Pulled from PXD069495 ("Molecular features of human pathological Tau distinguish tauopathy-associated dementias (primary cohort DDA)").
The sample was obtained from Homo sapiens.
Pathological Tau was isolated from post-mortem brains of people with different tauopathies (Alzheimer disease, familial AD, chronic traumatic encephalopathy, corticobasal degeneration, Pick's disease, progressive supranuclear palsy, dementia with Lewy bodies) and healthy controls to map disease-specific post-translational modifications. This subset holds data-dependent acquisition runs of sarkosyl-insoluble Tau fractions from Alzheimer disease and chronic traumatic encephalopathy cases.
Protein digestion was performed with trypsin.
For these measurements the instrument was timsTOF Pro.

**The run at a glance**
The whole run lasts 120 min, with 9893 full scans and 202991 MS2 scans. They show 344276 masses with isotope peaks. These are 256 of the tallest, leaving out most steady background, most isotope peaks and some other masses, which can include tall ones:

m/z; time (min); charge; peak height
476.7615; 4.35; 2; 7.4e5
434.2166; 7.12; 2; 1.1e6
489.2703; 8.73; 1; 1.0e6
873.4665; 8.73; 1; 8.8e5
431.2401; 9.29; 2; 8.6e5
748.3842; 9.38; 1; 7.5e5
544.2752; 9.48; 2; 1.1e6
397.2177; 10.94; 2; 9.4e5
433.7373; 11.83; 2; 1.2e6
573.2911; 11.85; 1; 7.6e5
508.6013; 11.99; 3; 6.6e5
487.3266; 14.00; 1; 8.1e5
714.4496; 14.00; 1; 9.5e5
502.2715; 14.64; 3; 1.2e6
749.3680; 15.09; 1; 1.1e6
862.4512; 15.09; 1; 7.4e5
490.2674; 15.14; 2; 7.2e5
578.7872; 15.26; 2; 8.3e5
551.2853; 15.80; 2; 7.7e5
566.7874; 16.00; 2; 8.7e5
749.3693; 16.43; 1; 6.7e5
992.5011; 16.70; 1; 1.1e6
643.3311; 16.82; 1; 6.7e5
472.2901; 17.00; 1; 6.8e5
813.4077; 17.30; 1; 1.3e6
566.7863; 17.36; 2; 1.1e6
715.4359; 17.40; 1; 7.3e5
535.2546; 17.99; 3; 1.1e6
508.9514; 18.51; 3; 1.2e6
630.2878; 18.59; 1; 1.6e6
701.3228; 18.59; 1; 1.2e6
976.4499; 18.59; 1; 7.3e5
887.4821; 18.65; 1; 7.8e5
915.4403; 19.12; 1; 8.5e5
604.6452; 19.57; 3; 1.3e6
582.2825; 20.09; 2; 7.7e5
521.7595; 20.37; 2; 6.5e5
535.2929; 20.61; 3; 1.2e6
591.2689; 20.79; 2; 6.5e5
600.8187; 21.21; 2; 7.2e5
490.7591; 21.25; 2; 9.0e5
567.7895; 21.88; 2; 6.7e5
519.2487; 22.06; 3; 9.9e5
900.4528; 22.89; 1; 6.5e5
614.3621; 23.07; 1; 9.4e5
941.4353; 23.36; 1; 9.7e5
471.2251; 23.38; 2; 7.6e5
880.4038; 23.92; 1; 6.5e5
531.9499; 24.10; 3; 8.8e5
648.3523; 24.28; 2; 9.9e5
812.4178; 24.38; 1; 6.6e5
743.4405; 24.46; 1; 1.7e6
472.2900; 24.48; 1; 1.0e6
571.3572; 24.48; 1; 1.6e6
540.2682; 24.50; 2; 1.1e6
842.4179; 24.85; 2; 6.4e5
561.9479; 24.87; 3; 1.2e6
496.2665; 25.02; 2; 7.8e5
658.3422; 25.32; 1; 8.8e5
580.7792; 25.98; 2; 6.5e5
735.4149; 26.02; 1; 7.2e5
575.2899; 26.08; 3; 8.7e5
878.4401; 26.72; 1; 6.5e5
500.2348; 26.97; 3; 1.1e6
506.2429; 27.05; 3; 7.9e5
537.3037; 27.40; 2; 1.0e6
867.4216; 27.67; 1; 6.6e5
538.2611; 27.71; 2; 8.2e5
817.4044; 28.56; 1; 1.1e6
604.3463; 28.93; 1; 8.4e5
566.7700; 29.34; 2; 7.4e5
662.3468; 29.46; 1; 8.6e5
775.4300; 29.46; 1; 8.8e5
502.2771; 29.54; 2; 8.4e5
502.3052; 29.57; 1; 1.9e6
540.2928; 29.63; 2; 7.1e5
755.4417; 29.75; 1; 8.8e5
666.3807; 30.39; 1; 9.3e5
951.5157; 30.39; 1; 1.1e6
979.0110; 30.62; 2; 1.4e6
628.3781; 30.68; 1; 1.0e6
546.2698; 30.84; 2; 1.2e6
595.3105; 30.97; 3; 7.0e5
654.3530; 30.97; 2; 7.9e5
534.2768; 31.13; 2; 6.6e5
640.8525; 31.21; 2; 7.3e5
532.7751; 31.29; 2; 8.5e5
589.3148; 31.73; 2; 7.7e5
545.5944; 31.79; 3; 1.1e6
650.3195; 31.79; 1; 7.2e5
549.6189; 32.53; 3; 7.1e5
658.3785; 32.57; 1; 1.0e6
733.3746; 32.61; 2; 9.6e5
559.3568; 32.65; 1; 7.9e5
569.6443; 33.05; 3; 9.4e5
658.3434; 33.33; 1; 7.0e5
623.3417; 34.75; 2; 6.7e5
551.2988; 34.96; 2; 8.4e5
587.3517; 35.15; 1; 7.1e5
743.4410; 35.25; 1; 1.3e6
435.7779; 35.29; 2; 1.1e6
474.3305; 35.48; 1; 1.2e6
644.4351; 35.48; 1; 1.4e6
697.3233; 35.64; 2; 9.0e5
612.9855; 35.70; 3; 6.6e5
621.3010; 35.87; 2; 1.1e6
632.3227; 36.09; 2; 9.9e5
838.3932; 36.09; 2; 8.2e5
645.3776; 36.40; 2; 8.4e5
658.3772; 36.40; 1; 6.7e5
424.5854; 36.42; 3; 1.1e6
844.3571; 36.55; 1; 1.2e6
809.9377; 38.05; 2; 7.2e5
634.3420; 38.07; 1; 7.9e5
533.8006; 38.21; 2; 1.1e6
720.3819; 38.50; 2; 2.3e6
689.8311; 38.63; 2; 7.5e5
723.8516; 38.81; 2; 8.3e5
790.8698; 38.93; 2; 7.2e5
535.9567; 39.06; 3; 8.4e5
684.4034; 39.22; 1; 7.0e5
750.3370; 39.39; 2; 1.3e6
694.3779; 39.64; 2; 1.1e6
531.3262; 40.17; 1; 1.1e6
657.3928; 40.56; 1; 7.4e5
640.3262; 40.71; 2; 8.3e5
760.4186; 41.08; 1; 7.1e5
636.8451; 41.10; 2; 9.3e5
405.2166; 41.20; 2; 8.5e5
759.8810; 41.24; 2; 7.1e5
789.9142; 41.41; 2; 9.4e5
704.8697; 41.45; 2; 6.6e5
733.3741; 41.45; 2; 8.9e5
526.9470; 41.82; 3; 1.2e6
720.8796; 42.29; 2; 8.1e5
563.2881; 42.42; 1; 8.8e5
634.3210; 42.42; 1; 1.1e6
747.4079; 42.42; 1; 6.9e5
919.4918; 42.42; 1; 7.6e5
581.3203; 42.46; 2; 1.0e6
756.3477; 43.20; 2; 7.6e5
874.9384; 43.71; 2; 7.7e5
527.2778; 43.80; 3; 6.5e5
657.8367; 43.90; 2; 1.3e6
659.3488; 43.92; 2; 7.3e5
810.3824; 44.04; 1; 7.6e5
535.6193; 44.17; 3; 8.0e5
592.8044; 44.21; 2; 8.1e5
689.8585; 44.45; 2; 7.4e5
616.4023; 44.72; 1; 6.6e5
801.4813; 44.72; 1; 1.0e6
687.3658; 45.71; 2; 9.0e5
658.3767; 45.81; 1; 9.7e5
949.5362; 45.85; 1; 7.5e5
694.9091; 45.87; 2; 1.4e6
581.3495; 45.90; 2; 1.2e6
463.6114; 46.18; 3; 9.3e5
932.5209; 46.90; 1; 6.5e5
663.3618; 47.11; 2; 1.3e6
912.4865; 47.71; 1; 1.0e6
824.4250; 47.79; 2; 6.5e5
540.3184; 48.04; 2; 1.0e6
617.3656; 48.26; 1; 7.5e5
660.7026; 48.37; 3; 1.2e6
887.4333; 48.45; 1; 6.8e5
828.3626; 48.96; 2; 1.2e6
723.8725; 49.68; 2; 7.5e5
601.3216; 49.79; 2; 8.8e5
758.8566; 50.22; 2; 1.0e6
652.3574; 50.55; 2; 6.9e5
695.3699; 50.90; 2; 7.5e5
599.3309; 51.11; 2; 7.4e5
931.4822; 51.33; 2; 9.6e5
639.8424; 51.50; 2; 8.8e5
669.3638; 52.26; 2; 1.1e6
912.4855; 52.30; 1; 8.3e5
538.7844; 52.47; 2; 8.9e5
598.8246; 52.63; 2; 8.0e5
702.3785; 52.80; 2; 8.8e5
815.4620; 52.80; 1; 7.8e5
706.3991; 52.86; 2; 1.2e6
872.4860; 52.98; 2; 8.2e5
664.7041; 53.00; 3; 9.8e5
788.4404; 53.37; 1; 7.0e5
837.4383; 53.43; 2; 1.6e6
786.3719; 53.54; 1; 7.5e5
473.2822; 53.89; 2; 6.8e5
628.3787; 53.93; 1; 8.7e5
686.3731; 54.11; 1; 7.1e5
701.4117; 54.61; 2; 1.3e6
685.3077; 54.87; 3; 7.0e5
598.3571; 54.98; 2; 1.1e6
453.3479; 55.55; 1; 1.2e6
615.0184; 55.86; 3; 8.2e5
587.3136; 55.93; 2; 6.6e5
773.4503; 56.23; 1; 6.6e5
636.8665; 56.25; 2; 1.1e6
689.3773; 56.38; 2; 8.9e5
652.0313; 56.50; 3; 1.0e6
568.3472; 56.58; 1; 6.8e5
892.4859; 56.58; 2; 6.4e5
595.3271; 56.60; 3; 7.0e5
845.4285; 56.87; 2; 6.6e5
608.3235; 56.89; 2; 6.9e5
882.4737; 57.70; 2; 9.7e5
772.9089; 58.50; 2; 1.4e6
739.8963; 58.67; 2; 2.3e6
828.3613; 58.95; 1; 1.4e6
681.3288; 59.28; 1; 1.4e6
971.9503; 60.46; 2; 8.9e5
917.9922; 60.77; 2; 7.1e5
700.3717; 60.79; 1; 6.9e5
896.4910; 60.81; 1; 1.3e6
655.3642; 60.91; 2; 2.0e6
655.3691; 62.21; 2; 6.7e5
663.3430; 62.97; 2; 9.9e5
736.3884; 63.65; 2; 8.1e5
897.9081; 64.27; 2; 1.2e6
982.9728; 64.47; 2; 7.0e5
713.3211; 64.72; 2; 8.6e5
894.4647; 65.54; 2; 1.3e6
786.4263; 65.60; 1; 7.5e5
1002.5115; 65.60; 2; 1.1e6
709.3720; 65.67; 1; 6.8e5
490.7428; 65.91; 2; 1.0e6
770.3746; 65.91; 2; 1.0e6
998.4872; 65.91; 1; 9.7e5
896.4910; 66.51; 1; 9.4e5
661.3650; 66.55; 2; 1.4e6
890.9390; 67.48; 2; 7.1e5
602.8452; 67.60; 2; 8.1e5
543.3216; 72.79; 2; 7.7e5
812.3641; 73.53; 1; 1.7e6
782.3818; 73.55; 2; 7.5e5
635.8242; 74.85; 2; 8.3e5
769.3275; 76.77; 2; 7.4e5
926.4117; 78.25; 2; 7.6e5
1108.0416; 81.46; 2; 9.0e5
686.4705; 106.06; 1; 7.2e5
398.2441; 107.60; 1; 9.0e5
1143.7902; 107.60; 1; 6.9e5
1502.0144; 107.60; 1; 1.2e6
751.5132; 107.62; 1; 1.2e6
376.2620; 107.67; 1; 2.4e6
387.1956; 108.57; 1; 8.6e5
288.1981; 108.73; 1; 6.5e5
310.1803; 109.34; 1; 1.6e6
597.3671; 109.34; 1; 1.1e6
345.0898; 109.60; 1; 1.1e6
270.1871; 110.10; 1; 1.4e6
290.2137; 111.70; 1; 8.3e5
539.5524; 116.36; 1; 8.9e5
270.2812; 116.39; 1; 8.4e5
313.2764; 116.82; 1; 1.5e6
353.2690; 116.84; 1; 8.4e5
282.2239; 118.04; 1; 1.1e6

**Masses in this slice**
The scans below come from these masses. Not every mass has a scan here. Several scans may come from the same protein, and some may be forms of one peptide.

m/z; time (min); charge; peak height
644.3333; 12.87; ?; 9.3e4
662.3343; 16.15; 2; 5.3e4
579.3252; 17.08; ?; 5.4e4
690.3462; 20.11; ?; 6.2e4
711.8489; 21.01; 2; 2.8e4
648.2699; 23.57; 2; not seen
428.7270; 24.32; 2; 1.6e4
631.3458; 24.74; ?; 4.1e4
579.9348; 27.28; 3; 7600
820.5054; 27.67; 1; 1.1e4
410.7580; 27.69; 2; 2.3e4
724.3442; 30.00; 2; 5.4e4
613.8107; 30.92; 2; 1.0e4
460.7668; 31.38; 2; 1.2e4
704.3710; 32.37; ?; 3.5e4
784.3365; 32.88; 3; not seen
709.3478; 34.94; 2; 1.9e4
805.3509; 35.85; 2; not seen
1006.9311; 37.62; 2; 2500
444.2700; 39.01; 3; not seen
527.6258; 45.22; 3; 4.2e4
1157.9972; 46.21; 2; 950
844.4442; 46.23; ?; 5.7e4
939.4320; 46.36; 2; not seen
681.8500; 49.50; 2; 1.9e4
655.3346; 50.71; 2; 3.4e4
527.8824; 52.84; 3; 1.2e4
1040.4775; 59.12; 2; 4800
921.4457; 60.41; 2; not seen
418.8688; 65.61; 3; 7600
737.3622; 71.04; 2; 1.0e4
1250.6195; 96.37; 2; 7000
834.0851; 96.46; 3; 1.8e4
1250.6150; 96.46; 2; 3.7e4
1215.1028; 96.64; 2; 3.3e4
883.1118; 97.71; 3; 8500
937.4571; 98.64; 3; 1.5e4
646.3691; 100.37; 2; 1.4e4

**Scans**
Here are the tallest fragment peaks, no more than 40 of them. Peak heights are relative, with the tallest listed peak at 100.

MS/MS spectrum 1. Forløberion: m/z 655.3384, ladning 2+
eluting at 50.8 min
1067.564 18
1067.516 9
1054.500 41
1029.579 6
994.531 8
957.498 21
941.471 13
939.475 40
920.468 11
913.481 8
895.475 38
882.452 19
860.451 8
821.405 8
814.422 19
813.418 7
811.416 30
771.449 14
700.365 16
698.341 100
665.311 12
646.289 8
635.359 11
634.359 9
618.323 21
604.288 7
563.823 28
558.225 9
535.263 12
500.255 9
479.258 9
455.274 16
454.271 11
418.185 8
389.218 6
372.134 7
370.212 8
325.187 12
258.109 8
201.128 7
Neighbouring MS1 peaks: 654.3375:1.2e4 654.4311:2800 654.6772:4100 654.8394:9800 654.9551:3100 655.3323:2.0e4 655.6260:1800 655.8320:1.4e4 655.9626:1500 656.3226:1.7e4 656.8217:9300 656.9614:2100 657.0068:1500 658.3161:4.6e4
Putative peptide: AALDGAIYC[+71.0371]VSR
Estimated probability: 99%
From: Kelch repeat and BTB domain-containing protein 11 (KBTBD11, O94819)
Interpreted peaks:
1054.50,y9
939.48,y8
811.42,y6
882.45,y7
535.26,y4

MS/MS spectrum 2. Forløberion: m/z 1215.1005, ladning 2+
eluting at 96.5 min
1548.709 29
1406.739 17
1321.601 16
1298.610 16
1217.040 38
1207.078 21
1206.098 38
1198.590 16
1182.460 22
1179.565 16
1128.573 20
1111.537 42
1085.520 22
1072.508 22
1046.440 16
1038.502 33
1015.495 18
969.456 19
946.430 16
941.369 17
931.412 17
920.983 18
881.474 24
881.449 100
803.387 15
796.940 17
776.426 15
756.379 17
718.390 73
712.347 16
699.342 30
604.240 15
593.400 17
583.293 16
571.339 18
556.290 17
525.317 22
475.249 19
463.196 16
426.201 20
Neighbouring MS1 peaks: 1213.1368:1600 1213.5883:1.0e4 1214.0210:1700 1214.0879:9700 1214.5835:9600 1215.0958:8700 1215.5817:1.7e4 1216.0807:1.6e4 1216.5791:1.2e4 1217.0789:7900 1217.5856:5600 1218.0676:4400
Putative peptide: GNLASGGAAGATSLC[+71.0371]FVYPLDFAR
Estimated probability: 70%
Also possible: anything else [30%]
From: ADP/ATP translocase 2 (SLC25A5, P05141) (or a close relative), if the peptide is right
Interpreted peaks:
881.45,y7
718.39,y6
1111.54,b14-NH3
1206.10,precursor-H2O 2+
699.34,b9
426.20,b5-NH3
1128.57,b14
1015.50,b13
756.38,b10

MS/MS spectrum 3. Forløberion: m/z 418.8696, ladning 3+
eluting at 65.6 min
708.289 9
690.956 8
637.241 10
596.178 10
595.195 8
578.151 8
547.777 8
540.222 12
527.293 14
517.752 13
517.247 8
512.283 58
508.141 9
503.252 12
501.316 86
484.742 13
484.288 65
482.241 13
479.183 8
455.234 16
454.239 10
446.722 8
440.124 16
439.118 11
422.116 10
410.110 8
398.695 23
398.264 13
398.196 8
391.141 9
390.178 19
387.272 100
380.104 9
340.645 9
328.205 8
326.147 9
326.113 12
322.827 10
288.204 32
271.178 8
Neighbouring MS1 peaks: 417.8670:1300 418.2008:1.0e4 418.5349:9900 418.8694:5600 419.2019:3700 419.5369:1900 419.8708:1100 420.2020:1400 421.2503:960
Putative peptide: FSGADISTLAADS
Estimated probability: 60%
Also possible: anything else [40%]
From: Kinase non-catalytic C-lobe domain-containing protein 1 (KNDC1, Q76NI1), if the peptide is right
Interpreted peaks: none

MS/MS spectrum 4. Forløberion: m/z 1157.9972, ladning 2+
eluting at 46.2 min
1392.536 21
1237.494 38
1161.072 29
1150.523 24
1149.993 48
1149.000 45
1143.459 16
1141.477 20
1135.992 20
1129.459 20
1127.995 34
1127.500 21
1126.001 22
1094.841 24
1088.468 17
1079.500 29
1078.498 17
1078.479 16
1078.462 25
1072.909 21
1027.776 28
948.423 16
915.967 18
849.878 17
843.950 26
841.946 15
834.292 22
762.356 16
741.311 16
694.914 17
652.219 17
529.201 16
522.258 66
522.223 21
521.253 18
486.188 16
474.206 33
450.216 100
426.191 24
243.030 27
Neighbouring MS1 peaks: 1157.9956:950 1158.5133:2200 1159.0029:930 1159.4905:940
Putative peptide: EGIC[+71.0371]GSC[+71.0371]AM[+15.9949]NIN[+0.9840]GGNTLAC[+71.0371]TR
Estimated probability: 30%
Also possible: anything else [70%]
From: Succinate dehydrogenase [ubiquinone] iron-sulfur subunit, mitochondrial (SDHB, P21912), if the peptide is right
Interpreted peaks:
450.22,y3
1149.00,precursor-H2O 2+
1237.49,b11
474.21,b4
1126.00,precursor-CH4SO 2+
1392.54,b13-NH3
521.25,y4
1078.50,y10
762.36,y14 2+

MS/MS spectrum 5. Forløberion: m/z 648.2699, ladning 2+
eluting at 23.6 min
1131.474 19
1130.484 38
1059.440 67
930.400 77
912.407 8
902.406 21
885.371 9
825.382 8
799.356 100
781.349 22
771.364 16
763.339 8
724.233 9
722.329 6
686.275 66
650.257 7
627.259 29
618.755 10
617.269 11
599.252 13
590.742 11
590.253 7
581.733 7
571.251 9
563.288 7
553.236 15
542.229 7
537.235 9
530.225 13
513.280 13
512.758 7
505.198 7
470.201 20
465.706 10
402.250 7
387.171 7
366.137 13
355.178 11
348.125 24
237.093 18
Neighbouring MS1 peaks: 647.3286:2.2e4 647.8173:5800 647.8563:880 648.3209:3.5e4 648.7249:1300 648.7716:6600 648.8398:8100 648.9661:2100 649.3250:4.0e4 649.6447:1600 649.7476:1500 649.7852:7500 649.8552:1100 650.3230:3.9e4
Putative peptide: ASSHSTDLMEAM[+15.9949]
Estimated probability: 99%
From: Isoform M1 of Pyruvate kinase PKM (PKM, P14618-2)
Interpreted peaks:
799.36,b8
930.40,b9
1059.44,b10
686.28,b7
1130.48,b11
348.13,y3-H2O
781.35,b8-H2O
902.41,a9
470.20,b5
237.09,y2
771.36,a8
553.24,b6-H2O
530.23,b10 2+
366.14,y3
465.71,b9 2+
571.25,b6

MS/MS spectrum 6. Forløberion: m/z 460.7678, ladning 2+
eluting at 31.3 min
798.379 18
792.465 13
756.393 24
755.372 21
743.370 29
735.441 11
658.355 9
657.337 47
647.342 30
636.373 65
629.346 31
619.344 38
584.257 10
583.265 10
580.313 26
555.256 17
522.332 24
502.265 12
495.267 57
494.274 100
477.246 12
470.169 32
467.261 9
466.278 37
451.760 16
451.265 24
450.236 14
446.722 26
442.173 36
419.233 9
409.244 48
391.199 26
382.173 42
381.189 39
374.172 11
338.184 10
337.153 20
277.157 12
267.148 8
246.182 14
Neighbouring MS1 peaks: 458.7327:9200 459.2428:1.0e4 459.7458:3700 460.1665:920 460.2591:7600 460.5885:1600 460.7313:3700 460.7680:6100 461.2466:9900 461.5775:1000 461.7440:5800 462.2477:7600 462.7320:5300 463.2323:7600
Putative peptide: QGVNLYVK
Estimated probability: 99%
From: Polyadenylate-binding protein 1 (PABPC1, P11940) (or a close relative)
Interpreted peaks:
494.27,b5-H2O
636.37,y5
409.24,y3
657.34,b6-H2O
382.17,b4-NH3
381.19,b4-H2O
619.34,y5-NH3
391.20,internal NLY
522.33,y4
451.76,precursor-H2O 2+
246.18,y2
792.47,y7
277.16,internal LY
735.44,y6
267.15,b3-H2O

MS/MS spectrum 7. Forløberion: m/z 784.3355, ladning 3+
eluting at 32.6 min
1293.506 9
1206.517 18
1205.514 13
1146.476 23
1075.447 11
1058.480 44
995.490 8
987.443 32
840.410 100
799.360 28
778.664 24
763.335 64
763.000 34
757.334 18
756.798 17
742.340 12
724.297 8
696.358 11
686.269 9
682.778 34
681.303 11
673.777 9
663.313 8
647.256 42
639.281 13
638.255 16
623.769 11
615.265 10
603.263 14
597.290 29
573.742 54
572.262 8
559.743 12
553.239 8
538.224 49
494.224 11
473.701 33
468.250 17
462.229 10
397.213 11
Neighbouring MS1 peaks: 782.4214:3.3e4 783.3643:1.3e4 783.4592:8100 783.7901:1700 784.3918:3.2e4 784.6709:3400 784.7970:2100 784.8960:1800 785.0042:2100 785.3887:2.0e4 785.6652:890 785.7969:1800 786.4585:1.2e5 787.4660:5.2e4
Putative peptide: ASSHSTDLM[+15.9949]EAMAM[+31.9898]GSVEASYK
Estimated probability: 25%
Also possible: ASSHSTDLM[+15.9949]EAM[+31.9898]AMGSVEASYK [10%]; anything else [65%]
From: Isoform M1 of Pyruvate kinase PKM (PKM, P14618-2), if the peptide is right
Interpreted peaks (first sequence):
840.41,y8
763.34,precursor-CH4SO 3+ M+1
573.74,b11 2+
538.22,b10 2+
763.00,precursor-CH4SO 3+
473.70,b9 2+
597.29,y5
799.36,b8
778.66,precursor-NH3 3+
1146.48,b11
1206.52,y11 M+1
468.25,y4
603.26,y11 2+
1205.51,y11
397.21,y3
1075.45,b10
696.36,y6
686.27,b7
553.24,b6-H2O

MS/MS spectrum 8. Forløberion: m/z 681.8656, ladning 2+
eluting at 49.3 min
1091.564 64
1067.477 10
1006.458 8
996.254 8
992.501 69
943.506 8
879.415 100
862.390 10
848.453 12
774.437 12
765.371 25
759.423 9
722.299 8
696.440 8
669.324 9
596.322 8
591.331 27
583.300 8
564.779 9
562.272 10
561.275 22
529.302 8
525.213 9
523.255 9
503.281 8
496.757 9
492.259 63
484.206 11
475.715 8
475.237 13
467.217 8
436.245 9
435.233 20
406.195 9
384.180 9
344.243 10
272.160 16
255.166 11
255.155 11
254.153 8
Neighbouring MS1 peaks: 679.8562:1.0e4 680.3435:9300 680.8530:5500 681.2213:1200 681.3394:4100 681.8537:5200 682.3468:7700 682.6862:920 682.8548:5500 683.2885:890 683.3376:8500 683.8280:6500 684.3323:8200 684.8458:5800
Putative peptide: ATVVLNC[+71.0371]VGPYR
Estimated probability: 99%
From: Saccharopine dehydrogenase-like oxidoreductase (SCCPDH, Q8NBX0)
Interpreted peaks:
879.42,y7
992.50,y8
1091.56,y9
492.26,y4
591.33,y5
765.37,y6
435.23,y3
272.16,b3
475.24,y4-NH3
862.39,y7-NH3
496.76,y8 2+
254.15,b3-H2O

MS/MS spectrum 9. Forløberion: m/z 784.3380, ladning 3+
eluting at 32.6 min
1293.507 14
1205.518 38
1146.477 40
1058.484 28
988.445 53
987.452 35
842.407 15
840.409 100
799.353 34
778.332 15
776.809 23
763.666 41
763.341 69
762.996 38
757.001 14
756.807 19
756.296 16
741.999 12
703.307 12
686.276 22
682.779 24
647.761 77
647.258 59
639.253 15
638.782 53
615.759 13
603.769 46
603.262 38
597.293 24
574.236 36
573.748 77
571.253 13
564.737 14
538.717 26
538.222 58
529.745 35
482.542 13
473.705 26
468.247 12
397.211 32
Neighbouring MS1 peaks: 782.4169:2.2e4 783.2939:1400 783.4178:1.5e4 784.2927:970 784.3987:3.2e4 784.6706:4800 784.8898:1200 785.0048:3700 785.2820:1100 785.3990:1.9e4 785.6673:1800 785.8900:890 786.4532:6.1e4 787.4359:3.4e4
Against scan 5, the neutral mass is about 1055.47 Da heavier. Shared peaks include scan 5's b6, b7 and b8.
Putative peptide: ASSHSTDLM[+15.9949]EAMAM[+31.9898]GSVEASYK
Estimated probability: 85%
Also possible: ASSHSTDLM[+15.9949]EAM[+31.9898]AMGSVEASYK [5%]
From: Isoform M1 of Pyruvate kinase PKM (PKM, P14618-2)
Interpreted peaks (first sequence):
840.41,y8
573.75,b11 2+
538.22,b10 2+
638.78,y12 2+
1146.48,b11
603.26,y11 2+
1205.52,y11
799.35,b8
397.21,y3
473.71,b9 2+
597.29,y5
776.81,y14 2+
686.28,b7
756.30,b14 2+
778.33,precursor-H2O 3+
639.25,b12 2+
564.74,b11-H2O 2+
571.25,b6
468.25,y4
703.31,y13 2+

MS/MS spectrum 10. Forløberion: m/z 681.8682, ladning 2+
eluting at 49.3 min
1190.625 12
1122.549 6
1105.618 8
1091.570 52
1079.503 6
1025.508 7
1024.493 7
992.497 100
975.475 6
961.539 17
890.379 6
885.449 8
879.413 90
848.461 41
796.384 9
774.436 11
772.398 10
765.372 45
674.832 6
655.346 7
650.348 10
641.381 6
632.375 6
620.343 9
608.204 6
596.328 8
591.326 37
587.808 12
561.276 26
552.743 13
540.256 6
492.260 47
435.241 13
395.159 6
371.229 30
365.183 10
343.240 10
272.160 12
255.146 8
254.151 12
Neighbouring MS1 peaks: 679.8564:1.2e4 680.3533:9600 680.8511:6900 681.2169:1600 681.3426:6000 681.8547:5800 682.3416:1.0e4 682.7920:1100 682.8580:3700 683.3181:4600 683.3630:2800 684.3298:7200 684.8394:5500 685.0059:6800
The same precursor as scan 8 and at about the same time. The peaks in common include scan 8's b3, y3, y4, y5, y6, y7, y8 and y9.
Putative peptide: ATVVLNC[+71.0371]VGPYR
Estimated probability: 99%
From: Saccharopine dehydrogenase-like oxidoreductase (SCCPDH, Q8NBX0)
Interpreted peaks:
992.50,y8
879.41,y7
1091.57,y9
492.26,y4
765.37,y6
591.33,y5
371.23,b4
435.24,y3
272.16,b3
1190.63,y10
254.15,b3-H2O
772.40,b7
975.48,y8-NH3

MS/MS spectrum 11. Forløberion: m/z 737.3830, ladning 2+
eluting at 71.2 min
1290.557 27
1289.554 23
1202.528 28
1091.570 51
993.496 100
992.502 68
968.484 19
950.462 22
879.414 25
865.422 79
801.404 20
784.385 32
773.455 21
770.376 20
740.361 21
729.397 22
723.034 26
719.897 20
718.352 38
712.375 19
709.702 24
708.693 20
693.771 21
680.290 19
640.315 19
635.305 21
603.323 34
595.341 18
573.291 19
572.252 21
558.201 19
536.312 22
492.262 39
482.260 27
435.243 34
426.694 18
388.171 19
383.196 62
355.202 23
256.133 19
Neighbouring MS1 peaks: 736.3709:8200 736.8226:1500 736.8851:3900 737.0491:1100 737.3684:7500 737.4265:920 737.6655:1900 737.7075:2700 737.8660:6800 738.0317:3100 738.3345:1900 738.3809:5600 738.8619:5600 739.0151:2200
Against scan 10, this peptide measures about 111.03 Da heavier. The peaks in common include that scan's y3, y4, y7, y8 and y9. Moved by the same mass: that scan's b3 to 383.20 (b4 here), b4 to 482.26 (b5 here).
Putative peptide: [-17.0265]-QATVVLNC[+71.0371]VGPYR
Estimated probability: 90%
From: Saccharopine dehydrogenase-like oxidoreductase (SCCPDH, Q8NBX0)
Interpreted peaks:
865.42,b8-H2O
992.50,y8
383.20,b4
1091.57,y9
492.26,y4
435.24,y3
482.26,b5
879.41,y7
256.13,a3
595.34,b6

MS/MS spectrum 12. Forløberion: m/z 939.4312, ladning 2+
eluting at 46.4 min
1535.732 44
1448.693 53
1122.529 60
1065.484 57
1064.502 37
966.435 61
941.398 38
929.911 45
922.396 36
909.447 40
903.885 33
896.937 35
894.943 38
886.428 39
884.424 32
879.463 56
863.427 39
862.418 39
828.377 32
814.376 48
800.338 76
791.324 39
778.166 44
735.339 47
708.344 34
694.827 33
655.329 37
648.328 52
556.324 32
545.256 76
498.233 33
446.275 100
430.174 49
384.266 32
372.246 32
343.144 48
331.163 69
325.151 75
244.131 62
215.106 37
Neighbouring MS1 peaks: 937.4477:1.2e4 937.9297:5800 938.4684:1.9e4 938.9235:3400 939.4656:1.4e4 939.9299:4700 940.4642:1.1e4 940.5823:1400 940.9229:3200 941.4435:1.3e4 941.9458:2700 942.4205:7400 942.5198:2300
Putative peptide: APC[+71.0371]SPTSVSDVDSDALSR
Estimated probability: 90%
From: Kinase non-catalytic C-lobe domain-containing protein 1 (KNDC1, Q76NI1)
Interpreted peaks:
446.28,y4
1448.69,y14
648.33,y6
430.17,b4
343.14,b3
814.38,b8
1535.73,y15
862.42,y8
863.43,y8 M+1
1064.50,y10

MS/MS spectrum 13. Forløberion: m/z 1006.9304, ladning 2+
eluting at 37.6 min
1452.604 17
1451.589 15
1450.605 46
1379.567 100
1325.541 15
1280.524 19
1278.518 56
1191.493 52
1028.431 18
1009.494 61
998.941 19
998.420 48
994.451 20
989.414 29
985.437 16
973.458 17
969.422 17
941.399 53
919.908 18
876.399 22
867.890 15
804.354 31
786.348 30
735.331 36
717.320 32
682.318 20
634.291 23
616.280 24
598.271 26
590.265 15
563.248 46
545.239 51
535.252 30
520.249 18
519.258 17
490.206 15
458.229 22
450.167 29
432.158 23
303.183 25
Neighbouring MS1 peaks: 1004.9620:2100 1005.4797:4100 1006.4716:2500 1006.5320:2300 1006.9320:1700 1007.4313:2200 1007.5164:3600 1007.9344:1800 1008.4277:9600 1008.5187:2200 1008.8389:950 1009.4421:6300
Putative peptide: C[+71.0371]SSTLATSYSSGDYTDQR
Estimated probability: 99%
From: Neuroendocrine convertase 1 (PCSK1, P29120)
Interpreted peaks:
1379.57,y12
1278.52,y11
941.40,y8
1191.49,y10
545.24,b5-H2O
998.42,precursor-NH3 2+
563.25,b5
1450.61,y13
735.33,b7
717.32,b7-H2O
804.35,b8-H2O
535.25,a5
450.17,b4
303.18,y2
616.28,b6-H2O
432.16,b4-H2O
634.29,b6
876.40,y16 2+
682.32,y5
919.91,y17 2+
1028.43,y9
519.26,y4
985.44,b9
867.89,y16-NH3 2+

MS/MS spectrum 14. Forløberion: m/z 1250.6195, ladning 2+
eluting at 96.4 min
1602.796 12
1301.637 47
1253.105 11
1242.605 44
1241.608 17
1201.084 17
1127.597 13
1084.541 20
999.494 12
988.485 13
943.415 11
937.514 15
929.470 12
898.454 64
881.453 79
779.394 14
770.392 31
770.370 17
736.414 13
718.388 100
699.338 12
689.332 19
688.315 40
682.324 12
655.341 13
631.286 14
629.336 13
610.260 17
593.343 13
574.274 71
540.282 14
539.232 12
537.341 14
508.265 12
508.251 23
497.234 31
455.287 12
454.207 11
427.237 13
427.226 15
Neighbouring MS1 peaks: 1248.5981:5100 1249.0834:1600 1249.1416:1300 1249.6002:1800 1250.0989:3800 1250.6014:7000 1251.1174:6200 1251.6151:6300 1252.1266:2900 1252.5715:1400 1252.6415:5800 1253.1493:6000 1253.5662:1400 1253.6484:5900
Putative peptide: AGNLASGGAAGATSLC[+71.0371]FVYPLDFAR
Estimated probability: 90%
From: ADP/ATP translocase 2 (SLC25A5, P05141) (or a close relative)
Interpreted peaks:
718.39,y6
881.45,y7
898.45,b12
1301.64,y10
497.23,b6-NH3
508.25,y4
770.37,b10
1241.61,precursor-H2O 2+
427.23,b5
1127.60,y9
682.32,b9-NH3
699.34,b9
999.49,b13
1602.80,y13

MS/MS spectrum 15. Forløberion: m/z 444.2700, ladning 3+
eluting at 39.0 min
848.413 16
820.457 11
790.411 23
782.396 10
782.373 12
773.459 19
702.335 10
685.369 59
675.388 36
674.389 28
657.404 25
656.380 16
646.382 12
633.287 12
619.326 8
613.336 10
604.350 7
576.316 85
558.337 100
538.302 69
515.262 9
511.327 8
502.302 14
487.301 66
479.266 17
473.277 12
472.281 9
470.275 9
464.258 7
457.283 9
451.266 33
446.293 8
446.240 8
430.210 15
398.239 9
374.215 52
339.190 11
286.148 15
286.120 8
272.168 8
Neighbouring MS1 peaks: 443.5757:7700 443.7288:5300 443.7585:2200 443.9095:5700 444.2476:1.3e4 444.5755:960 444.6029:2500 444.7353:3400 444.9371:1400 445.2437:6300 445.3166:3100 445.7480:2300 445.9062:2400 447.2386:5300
Putative peptide: ATKPLYVALAQR
Estimated probability: 99%
From: Polyadenylate-binding protein 1 (PABPC1, P11940) (or a close relative)
Interpreted peaks:
558.34,y5
487.30,y4
374.22,y3
674.39,b6
657.40,y6
773.46,b7
656.38,b6-H2O
286.15,y2-NH3
502.30,internal KPLY
473.28,internal PLYV
820.46,y7
398.24,b4
470.28,y4-NH3
511.33,b5

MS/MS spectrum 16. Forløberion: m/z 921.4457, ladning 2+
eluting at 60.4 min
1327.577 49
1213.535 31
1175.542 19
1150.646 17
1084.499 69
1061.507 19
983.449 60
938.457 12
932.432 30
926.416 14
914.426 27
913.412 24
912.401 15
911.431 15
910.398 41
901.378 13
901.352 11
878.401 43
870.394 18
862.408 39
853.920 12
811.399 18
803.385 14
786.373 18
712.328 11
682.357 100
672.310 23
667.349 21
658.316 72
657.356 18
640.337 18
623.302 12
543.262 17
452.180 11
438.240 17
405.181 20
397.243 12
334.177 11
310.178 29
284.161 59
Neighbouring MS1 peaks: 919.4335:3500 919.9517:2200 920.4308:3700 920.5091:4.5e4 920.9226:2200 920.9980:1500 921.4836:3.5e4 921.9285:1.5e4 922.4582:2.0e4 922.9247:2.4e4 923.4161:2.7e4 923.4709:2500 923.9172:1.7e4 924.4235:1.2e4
Putative peptide: LGYAYVNFQQPADAER
Estimated probability: 90%
From: Polyadenylate-binding protein 1 (PABPC1, P11940) (or a close relative)
Interpreted peaks:
658.32,y6
914.43,y8
667.35,b6
1175.54,y10
1061.51,y9
786.37,y7
543.26,y5-H2O
911.43,b8-NH3
334.18,b3

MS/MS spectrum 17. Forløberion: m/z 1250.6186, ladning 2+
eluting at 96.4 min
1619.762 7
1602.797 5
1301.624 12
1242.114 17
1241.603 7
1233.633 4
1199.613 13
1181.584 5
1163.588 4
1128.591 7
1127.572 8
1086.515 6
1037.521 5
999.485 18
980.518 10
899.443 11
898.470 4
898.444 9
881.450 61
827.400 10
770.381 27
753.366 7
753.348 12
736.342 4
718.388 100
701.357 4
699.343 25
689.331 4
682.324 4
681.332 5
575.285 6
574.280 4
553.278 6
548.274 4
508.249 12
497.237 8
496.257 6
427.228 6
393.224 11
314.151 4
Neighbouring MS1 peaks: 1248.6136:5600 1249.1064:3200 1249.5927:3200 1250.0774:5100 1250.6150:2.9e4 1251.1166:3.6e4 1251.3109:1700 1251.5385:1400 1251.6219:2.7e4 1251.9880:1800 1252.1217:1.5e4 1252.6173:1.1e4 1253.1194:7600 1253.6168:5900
Same precursor as scan 14 and at about the same time. Shared peaks include that scan's b12, b13, y4, y6, y7, y9, y10 and y13.
Putative peptide: AGNLASGGAAGATSLC[+71.0371]FVYPLDFAR
Estimated probability: 99%
From: ADP/ATP translocase 2 (SLC25A5, P05141) (or a close relative)
Interpreted peaks:
718.39,y6
881.45,y7
770.38,b10
699.34,b9
999.49,b13
1242.11,precursor-NH3 2+
1199.61,b15
508.25,y4
753.35,b10-NH3
1301.62,y10
393.22,y3
827.40,b11
980.52,y8
898.44,b12
1127.57,y9
497.24,b6-NH3
1619.76,b18
1241.60,precursor-H2O 2+
553.28,b7-H2O
496.26,b6-H2O
1086.52,b14
427.23,b5
1602.80,y13
1181.58,b15-H2O
1037.52,y20 2+
681.33,b9-H2O
701.36,y6-NH3
682.32,b9-NH3

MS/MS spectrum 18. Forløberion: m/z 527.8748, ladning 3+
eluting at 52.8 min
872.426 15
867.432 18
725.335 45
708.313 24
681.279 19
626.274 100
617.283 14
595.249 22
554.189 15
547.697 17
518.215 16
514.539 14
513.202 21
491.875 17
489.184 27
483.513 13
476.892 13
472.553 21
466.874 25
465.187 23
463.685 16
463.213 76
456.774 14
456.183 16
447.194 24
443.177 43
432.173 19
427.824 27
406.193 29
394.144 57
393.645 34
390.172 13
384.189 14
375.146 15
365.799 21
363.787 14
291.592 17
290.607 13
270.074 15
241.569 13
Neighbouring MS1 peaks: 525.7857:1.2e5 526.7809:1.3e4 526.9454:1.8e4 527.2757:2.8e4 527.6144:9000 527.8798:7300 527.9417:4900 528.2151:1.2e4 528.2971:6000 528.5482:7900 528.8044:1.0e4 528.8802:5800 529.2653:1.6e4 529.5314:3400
Putative peptide: not identified

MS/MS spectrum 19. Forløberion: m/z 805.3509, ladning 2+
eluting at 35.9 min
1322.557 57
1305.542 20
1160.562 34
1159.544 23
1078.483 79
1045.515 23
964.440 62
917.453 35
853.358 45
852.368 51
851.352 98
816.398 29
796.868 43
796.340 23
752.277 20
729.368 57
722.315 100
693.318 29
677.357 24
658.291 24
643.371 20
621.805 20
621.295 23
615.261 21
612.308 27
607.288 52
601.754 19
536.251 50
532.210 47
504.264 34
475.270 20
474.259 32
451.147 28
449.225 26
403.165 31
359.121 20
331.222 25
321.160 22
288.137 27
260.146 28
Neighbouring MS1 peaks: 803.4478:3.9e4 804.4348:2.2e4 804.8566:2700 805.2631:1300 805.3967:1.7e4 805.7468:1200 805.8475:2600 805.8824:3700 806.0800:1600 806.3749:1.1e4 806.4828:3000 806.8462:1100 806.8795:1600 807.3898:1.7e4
Putative peptide: C[+71.0371]LDENLEDASQC[+71.0371]K
Estimated probability: 99%
From: Cytochrome c oxidase assembly factor 6 homolog (COA6, Q5JTJ3)
Interpreted peaks:
722.32,y6
851.35,y7
1078.48,y9
964.44,y8
1322.56,y11
607.29,y5
536.25,y4
532.21,b4
403.17,b3
260.15,a2
288.14,b2
796.34,precursor-H2O 2+
321.16,y2
359.12,internal DEN

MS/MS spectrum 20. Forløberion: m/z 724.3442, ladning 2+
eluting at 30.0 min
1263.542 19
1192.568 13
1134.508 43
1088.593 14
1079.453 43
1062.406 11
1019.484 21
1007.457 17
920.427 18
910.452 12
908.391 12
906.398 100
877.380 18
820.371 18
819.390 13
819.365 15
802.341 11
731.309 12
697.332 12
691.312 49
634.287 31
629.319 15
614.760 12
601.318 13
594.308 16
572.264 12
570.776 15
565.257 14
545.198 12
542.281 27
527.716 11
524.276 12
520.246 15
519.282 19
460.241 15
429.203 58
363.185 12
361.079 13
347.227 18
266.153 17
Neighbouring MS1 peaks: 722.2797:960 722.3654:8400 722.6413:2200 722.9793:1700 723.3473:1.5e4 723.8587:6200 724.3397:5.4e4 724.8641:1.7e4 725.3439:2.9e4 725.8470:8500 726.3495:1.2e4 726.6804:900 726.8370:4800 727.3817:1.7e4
Putative peptide: AIEDISQGC[+71.0371]PESK
Estimated probability: 99%
From: Sprouty-related, EVH1 domain-containing protein 1 (SPRED1, Q7Z699)
Interpreted peaks:
906.40,y8
429.20,b4
691.31,y6
1134.51,y10
634.29,y5
542.28,b5
1019.48,y9
1263.54,y11
819.37,y7
460.24,y4
629.32,b6
601.32,a6
524.28,b5-H2O
363.19,y3
802.34,y7-NH3

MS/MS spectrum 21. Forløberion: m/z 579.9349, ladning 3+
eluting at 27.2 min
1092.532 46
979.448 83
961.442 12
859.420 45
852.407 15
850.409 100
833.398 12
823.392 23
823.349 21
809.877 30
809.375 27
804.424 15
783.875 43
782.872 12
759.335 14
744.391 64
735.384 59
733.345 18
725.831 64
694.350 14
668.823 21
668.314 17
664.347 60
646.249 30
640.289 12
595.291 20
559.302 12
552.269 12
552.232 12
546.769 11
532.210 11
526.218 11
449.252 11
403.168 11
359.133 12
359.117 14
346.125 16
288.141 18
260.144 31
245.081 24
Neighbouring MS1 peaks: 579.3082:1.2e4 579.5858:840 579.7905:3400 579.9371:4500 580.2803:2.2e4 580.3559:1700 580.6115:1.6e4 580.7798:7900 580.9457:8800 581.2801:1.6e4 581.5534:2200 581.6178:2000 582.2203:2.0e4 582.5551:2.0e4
Compared with scan 19, the neutral mass is about 128.10 Da heavier. Recurring here: scan 19's b2, b3 and b4. Shifted by that mass: scan 19's y2 to 449.25 (y3 here), y4 to 664.35 (y5 here), y5 to 735.38 (y6 here), y6 to 850.41 (y7 here), y7 to 979.45 (y8 here).
Putative peptide: C[+71.0371]LDENLEDASQC[+71.0371]KK
Estimated probability: 99%
From: Cytochrome c oxidase assembly factor 6 homolog (COA6, Q5JTJ3)
Interpreted peaks:
850.41,y7
979.45,y8
725.83,y12 2+
664.35,y5
735.38,y6
1092.53,y9
260.14,a2
646.25,b5
288.14,b2
668.31,y11 2+
759.34,b6
359.12,internal DEN
833.40,y7-NH3
961.44,y8-H2O
559.30,y4-H2O
532.21,b4
403.17,b3
546.77,y9 2+
449.25,y3

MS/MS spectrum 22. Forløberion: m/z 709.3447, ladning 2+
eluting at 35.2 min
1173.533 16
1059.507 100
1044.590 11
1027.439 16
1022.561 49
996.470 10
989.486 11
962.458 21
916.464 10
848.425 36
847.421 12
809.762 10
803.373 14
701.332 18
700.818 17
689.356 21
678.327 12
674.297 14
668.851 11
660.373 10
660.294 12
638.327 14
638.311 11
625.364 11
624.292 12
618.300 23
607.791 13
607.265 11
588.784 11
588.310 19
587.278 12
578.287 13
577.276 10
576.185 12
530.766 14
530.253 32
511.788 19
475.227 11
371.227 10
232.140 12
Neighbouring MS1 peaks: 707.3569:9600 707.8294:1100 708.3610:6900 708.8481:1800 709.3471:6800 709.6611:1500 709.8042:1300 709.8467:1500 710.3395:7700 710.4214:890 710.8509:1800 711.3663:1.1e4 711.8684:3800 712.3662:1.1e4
Putative peptide: LMNPDGTTLQDGR
Estimated probability: 99%
From: Dedicator of cytokinesis protein 5 (DOCK5, Q9H7D0)
Interpreted peaks:
1059.51,y10
530.25,y10 2+
689.36,y6
962.46,y9
588.31,y5
700.82,precursor-NH3 2+
1173.53,y11
587.28,y11 2+
232.14,y2
847.42,y8
475.23,y4

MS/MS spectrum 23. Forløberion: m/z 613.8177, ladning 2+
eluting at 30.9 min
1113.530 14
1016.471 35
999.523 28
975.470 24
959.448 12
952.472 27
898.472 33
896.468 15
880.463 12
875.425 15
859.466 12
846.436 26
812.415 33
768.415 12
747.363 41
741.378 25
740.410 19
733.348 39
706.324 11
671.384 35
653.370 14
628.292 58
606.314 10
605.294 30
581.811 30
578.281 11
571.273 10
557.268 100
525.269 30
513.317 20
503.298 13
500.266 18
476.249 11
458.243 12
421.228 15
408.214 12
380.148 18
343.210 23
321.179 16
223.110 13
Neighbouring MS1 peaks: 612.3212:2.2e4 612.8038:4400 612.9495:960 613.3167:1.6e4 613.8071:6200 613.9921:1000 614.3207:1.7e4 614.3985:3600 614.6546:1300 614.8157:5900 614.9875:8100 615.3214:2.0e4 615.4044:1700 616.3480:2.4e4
Putative peptide: LPGM[+15.9949]AIGYSSSK
Estimated probability: 90%
From: Spermidine synthase (SRM, P19623)
Interpreted peaks:
557.27,y11 2+
628.29,y6
1016.47,y10
812.42,y8
525.27,y11-CH4SO 2+
581.81,precursor-CH4SO 2+
605.29,precursor-NH3 2+
952.47,y10-CH4SO
741.38,y7
975.47,b10-H2O
321.18,y3
1113.53,y11
408.21,y4
959.45,y9
571.27,y5

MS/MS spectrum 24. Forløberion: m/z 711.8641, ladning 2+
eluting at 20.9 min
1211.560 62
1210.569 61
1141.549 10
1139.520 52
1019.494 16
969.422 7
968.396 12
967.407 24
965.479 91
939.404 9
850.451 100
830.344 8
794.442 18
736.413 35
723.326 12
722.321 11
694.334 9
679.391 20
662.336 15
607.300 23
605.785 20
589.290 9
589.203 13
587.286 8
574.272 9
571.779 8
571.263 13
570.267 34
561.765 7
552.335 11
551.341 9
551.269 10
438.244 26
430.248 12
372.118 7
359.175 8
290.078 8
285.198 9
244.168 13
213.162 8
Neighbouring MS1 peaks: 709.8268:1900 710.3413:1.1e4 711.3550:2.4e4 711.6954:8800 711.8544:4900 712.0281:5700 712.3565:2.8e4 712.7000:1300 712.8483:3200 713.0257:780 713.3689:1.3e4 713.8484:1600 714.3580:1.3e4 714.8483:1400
Putative peptide: VIAC[+71.0371]DGGGGALGHPK
Estimated probability: 99%
From: NADH dehydrogenase [ubiquinone] iron-sulfur protein 6, mitochondrial (NDUFS6, O75380)
Interpreted peaks:
850.45,y10
965.48,y11
1210.57,y13
1139.52,y12
736.41,y8
570.27,y12 2+
438.24,y4
679.39,y7
605.79,y13 2+
662.34,y14 2+
244.17,y2
551.34,y5
213.16,b2
359.18,internal IAC[+71.0371]

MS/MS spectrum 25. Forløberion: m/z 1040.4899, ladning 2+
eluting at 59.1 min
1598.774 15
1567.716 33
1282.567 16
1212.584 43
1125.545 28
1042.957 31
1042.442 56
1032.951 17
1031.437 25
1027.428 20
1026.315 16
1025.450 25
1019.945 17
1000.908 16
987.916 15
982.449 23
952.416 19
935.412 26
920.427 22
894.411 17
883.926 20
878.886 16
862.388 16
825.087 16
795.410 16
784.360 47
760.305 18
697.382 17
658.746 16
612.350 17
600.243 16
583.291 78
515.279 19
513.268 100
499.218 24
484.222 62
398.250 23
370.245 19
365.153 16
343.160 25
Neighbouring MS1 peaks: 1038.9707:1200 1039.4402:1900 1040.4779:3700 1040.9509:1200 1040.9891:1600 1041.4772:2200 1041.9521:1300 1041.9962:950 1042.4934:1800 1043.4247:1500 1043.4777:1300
Putative peptide: AVGVADPEESSPNMIVYC[+71.0371]K
Estimated probability: 90%
From: Regulator of G-protein signaling 6 (RGS6, P49758)
Interpreted peaks:
513.27,b6
583.29,y4
484.22,y3
784.36,y13 2+
1212.58,y10
1567.72,y13
1125.55,y9
343.16,internal GVAD

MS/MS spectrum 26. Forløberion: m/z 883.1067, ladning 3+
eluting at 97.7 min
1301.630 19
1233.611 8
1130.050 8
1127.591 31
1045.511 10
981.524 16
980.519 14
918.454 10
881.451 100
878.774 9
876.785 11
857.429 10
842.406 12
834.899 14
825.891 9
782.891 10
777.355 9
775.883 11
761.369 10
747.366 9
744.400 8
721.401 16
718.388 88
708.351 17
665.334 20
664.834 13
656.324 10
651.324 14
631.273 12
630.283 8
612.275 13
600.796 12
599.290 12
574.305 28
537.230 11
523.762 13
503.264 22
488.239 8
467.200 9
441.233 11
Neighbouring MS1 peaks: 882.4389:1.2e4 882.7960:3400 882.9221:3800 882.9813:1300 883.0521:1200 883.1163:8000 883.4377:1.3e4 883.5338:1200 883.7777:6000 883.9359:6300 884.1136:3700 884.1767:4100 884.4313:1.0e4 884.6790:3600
Compared with scan 14, this peptide measures about 147.07 Da heavier. The peaks in common include that scan's y6, y7, y9 and y10. Shifted by that mass: scan 14's b5 to 574.31 (b6 here), b12 to 1045.51 (b13 here).
Putative peptide: FAGNLASGGAAGATSLC[+71.0371]FVYPLDFAR
Estimated probability: 90%
From: ADP/ATP translocase 2 (SLC25A5, P05141) (or a close relative)
Interpreted peaks:
881.45,y7
718.39,y6
1127.59,y9
574.31,b6
503.26,b5
1301.63,y10
981.52,y8 M+1
980.52,y8
651.32,y10 2+
441.23,y7 2+
857.43,y15-NH3 2+
1045.51,b13

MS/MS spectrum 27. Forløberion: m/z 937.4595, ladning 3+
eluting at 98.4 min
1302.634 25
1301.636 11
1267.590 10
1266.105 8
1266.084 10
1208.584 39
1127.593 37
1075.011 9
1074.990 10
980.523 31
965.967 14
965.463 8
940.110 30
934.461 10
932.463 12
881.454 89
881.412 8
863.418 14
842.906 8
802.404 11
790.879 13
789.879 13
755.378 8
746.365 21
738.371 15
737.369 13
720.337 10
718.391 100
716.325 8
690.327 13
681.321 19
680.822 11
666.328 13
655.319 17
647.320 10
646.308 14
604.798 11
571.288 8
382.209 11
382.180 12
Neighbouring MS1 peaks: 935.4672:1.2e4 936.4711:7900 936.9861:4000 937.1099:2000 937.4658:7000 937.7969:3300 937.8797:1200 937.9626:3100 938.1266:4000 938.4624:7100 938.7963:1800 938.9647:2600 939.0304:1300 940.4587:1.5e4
Relative to scan 26, this peptide measures about 163.06 Da heavier. Recurring here: scan 26's y6, y7, y8, y9 and y10. Shifted by that mass: that scan's b5 to 666.33 (b6 here), b6 to 737.37 (b7 here), b13 to 1208.58 (b14 here).
Putative peptide: YFAGNLASGGAAGATSLC[+71.0371]FVYPLDFAR
Estimated probability: 90%
From: ADP/ATP translocase 2 (SLC25A5, P05141) (or a close relative)
Interpreted peaks:
718.39,y6
881.45,y7
1208.58,b14
1127.59,y9
980.52,y8
863.42,b9-H2O
737.37,b7
666.33,b6
382.18,b3
1301.64,y10
720.34,b7-NH3
881.41,b9

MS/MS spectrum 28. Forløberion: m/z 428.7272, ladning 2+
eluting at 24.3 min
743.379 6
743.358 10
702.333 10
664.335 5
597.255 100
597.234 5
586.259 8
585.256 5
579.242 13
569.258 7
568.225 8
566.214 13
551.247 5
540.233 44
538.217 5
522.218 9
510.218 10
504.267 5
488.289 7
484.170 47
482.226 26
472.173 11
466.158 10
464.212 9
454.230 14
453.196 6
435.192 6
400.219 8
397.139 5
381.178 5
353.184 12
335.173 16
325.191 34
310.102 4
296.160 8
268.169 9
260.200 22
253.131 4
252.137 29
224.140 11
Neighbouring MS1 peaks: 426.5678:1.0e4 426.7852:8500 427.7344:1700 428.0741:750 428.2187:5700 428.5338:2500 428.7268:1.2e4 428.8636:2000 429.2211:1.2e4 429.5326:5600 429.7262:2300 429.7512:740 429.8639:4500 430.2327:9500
Putative peptide: TPPGEDIK
Estimated probability: 75%
Also possible: anything else [25%]
From: Dedicator of cytokinesis protein 5 (DOCK5, Q9H7D0), if the peptide is right
Interpreted peaks:
597.26,b6
325.19,a4
252.14,internal PPG
482.23,b5
260.20,y2
335.17,b4-H2O
454.23,a5
579.24,b6-H2O
353.18,b4
464.21,b5-H2O
268.17,a3
296.16,b3
569.26,a6
504.27,y4
381.18,internal PPGE

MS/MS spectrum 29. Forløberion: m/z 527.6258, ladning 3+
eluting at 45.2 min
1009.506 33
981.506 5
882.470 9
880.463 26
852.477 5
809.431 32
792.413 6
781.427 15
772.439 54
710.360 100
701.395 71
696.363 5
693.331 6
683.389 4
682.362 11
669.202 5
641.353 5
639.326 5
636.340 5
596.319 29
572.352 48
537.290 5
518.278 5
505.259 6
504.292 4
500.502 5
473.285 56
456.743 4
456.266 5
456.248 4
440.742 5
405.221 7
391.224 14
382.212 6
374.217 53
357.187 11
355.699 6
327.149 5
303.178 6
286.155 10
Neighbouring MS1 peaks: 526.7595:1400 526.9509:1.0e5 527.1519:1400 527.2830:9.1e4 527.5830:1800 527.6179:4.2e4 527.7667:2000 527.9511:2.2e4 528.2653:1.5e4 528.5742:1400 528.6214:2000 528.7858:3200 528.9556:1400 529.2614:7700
Putative peptide: AGVRPDNVAEVVAGAR
Estimated probability: 99%
From: Kelch repeat and BTB domain-containing protein 11 (KBTBD11, O94819)
Interpreted peaks:
710.36,b7
701.40,y7
473.29,y5
772.44,y8
374.22,y4
572.35,y6
1009.51,b10
809.43,b8
596.32,b6
880.46,b9
682.36,a7
357.19,y4-NH3
286.16,y3-NH3
405.22,b8 2+
792.41,b8-NH3
693.33,b7-NH3
505.26,b10 2+
303.18,y3
852.48,a9
440.74,b9 2+
456.25,y5-NH3
683.39,y7-H2O

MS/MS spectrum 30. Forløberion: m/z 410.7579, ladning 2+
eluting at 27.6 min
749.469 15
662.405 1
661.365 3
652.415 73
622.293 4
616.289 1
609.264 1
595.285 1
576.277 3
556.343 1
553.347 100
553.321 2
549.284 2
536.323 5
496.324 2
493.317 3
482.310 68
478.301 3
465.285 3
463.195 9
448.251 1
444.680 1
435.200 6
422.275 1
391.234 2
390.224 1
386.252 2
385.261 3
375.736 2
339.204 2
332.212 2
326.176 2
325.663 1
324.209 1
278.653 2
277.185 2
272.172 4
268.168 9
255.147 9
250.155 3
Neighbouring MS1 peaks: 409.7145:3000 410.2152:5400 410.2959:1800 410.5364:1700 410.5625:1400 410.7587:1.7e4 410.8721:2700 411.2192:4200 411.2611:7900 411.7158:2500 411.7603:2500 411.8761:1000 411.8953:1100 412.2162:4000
Putative peptide: APVAPLPR
Estimated probability: 99%
From: Kelch repeat and BTB domain-containing protein 11 (KBTBD11, O94819)
Interpreted peaks:
553.35,y5
652.42,y6
482.31,y4
749.47,y7
255.15,y2-NH3
268.17,b3
536.32,y5-NH3
272.17,y2
385.26,y3
465.29,y4-NH3
478.30,internal PVAPL
250.16,b3-H2O
339.20,b4

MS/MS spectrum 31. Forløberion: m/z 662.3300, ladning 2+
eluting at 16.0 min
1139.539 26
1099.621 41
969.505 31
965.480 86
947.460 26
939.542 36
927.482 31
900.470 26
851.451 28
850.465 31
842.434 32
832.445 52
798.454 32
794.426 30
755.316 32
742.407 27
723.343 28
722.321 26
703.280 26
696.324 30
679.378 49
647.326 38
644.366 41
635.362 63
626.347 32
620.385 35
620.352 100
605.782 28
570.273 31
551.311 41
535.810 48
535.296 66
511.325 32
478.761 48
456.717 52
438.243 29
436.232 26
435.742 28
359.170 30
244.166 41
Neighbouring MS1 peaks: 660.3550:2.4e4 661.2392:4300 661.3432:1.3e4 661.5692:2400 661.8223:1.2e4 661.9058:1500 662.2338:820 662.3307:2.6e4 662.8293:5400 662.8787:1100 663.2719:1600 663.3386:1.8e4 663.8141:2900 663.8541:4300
Compared with scan 24, this peptide measures about 99.07 Da lighter. Shared peaks include scan 24's y2, y4, y7, y10, y11, y12, y12 2+ and y13 2+.
Putative peptide: IAC[+71.0371]DGGGGALGHPK
Estimated probability: 99%
From: NADH dehydrogenase [ubiquinone] iron-sulfur protein 6, mitochondrial (NDUFS6, O75380)
Interpreted peaks:
965.48,y11
679.38,y7
244.17,y2
755.32,b9-H2O
570.27,y12 2+
850.47,y10
359.17,b3
438.24,y4
605.78,y13 2+
947.46,y11-H2O
1139.54,y12

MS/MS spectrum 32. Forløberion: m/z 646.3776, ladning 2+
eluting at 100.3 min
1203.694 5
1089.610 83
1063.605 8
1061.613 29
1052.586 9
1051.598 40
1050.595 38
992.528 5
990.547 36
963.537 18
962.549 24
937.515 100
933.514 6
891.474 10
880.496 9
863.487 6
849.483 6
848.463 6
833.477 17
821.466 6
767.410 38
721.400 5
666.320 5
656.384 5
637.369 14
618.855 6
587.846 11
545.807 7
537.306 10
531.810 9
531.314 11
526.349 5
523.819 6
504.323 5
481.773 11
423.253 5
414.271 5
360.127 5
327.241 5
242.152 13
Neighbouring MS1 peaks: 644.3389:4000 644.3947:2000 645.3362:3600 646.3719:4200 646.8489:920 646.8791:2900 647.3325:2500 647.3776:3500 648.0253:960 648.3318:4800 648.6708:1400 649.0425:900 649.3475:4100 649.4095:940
Putative peptide: AAVVALS[+79.9663]LRRR
Estimated probability: 50%
Also possible: anything else [50%]
From: Succinate dehydrogenase [ubiquinone] iron-sulfur subunit, mitochondrial (SDHB, P21912), if the peptide is right
Interpreted peaks:
1051.60,y8 M+1
1050.60,y8
767.41,y5
637.37,precursor-H2O 2+
242.15,b3
880.50,y6
933.51,y7-H2O
1203.69,y10-NH3
526.35,y9-H3PO4 2+

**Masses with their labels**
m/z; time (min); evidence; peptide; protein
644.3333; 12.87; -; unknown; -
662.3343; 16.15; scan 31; IAC[+71.0371]DGGGGALGHPK; NDUFS6
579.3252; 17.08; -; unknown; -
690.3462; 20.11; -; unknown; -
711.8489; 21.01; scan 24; VIAC[+71.0371]DGGGGALGHPK; NDUFS6
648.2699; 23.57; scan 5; ASSHSTDLMEAM[+15.9949]; PKM
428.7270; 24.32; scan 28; TPPGEDIK (uncertain); DOCK5, if the peptide is right
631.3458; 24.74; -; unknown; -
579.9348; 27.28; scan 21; C[+71.0371]LDENLEDASQC[+71.0371]KK; COA6
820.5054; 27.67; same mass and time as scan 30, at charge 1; APVAPLPR; KBTBD11
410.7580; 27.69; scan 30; APVAPLPR; KBTBD11
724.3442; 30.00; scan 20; AIEDISQGC[+71.0371]PESK; SPRED1
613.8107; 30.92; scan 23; LPGM[+15.9949]AIGYSSSK; SRM
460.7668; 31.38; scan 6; QGVNLYVK; PABPC1 (or a close relative)
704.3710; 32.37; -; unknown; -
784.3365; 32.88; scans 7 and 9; ASSHSTDLM[+15.9949]EAMAM[+31.9898]GSVEASYK (site uncertain); PKM
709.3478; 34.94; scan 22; LMNPDGTTLQDGR; DOCK5
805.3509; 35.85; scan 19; C[+71.0371]LDENLEDASQC[+71.0371]K; COA6
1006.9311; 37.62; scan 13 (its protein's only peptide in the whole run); C[+71.0371]SSTLATSYSSGDYTDQR; PCSK1 (rests on one peptide)
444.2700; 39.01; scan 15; ATKPLYVALAQR; PABPC1 (or a close relative)
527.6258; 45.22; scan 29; AGVRPDNVAEVVAGAR; KBTBD11
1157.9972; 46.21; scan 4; EGIC[+71.0371]GSC[+71.0371]AM[+15.9949]NIN[+0.9840]GGNTLAC[+71.0371]TR (only a guess); SDHB, if the peptide is right
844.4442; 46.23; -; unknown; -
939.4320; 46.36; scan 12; APC[+71.0371]SPTSVSDVDSDALSR; KNDC1
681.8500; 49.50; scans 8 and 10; ATVVLNC[+71.0371]VGPYR; SCCPDH
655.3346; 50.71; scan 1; AALDGAIYC[+71.0371]VSR; KBTBD11
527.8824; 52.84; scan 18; unknown; -
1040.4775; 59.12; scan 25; AVGVADPEESSPNMIVYC[+71.0371]K; RGS6
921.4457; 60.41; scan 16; LGYAYVNFQQPADAER; PABPC1 (or a close relative)
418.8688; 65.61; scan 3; FSGADISTLAADS (uncertain); KNDC1, if the peptide is right
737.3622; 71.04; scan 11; [-17.0265]-QATVVLNC[+71.0371]VGPYR; SCCPDH
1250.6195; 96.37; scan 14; AGNLASGGAAGATSLC[+71.0371]FVYPLDFAR; SLC25A5 (or a close relative)
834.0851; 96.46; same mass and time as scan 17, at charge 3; AGNLASGGAAGATSLC[+71.0371]FVYPLDFAR; SLC25A5 (or a close relative)
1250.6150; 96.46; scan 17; AGNLASGGAAGATSLC[+71.0371]FVYPLDFAR; SLC25A5 (or a close relative)
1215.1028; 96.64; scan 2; GNLASGGAAGATSLC[+71.0371]FVYPLDFAR (uncertain); SLC25A5 (or a close relative), if the peptide is right
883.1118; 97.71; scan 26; FAGNLASGGAAGATSLC[+71.0371]FVYPLDFAR; SLC25A5 (or a close relative)
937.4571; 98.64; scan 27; YFAGNLASGGAAGATSLC[+71.0371]FVYPLDFAR; SLC25A5 (or a close relative)
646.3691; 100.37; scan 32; AAVVALS[+79.9663]LRRR (uncertain); SDHB, if the peptide is right

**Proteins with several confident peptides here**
- Scans 1, 29 and 30: 3 peptides of Kelch repeat and BTB domain-containing protein 11 (KBTBD11, O94819). These scans cover residues 197-212, 436-443 and 556-567 of its 623 residues.
- Scans 5 and 9: 2 peptides of Isoform M1 of Pyruvate kinase PKM (PKM, P14618-2). These scans cover residues 401-422 of its 531 residues. Scan 7 may belong here too.
- Scans 6, 15 and 16: 3 peptides of Polyadenylate-binding protein 1 (PABPC1, P11940). These scans cover residues 52-67, 292-299 and 359-370 of its 636 residues. Each could also come from a close relative.
- Scans 8, 10 and 11: 2 peptides of Saccharopine dehydrogenase-like oxidoreductase (SCCPDH, Q8NBX0). These scans cover residues 91-103 of its 429 residues.
- Scans 14, 17, 26 and 27: 3 peptides of ADP/ATP translocase 2 (SLC25A5, P05141). These scans cover residues 112-138 of its 298 residues. Each could also come from a close relative. Scan 2 may belong here too.
- Scans 19 and 21: 2 peptides of Cytochrome c oxidase assembly factor 6 homolog (COA6, Q5JTJ3). These scans cover residues 68-81 of its 125 residues.
- Scans 24 and 31: 2 peptides of NADH dehydrogenase [ubiquinone] iron-sulfur protein 6, mitochondrial (NDUFS6, O75380). These scans cover residues 84-98 of its 124 residues.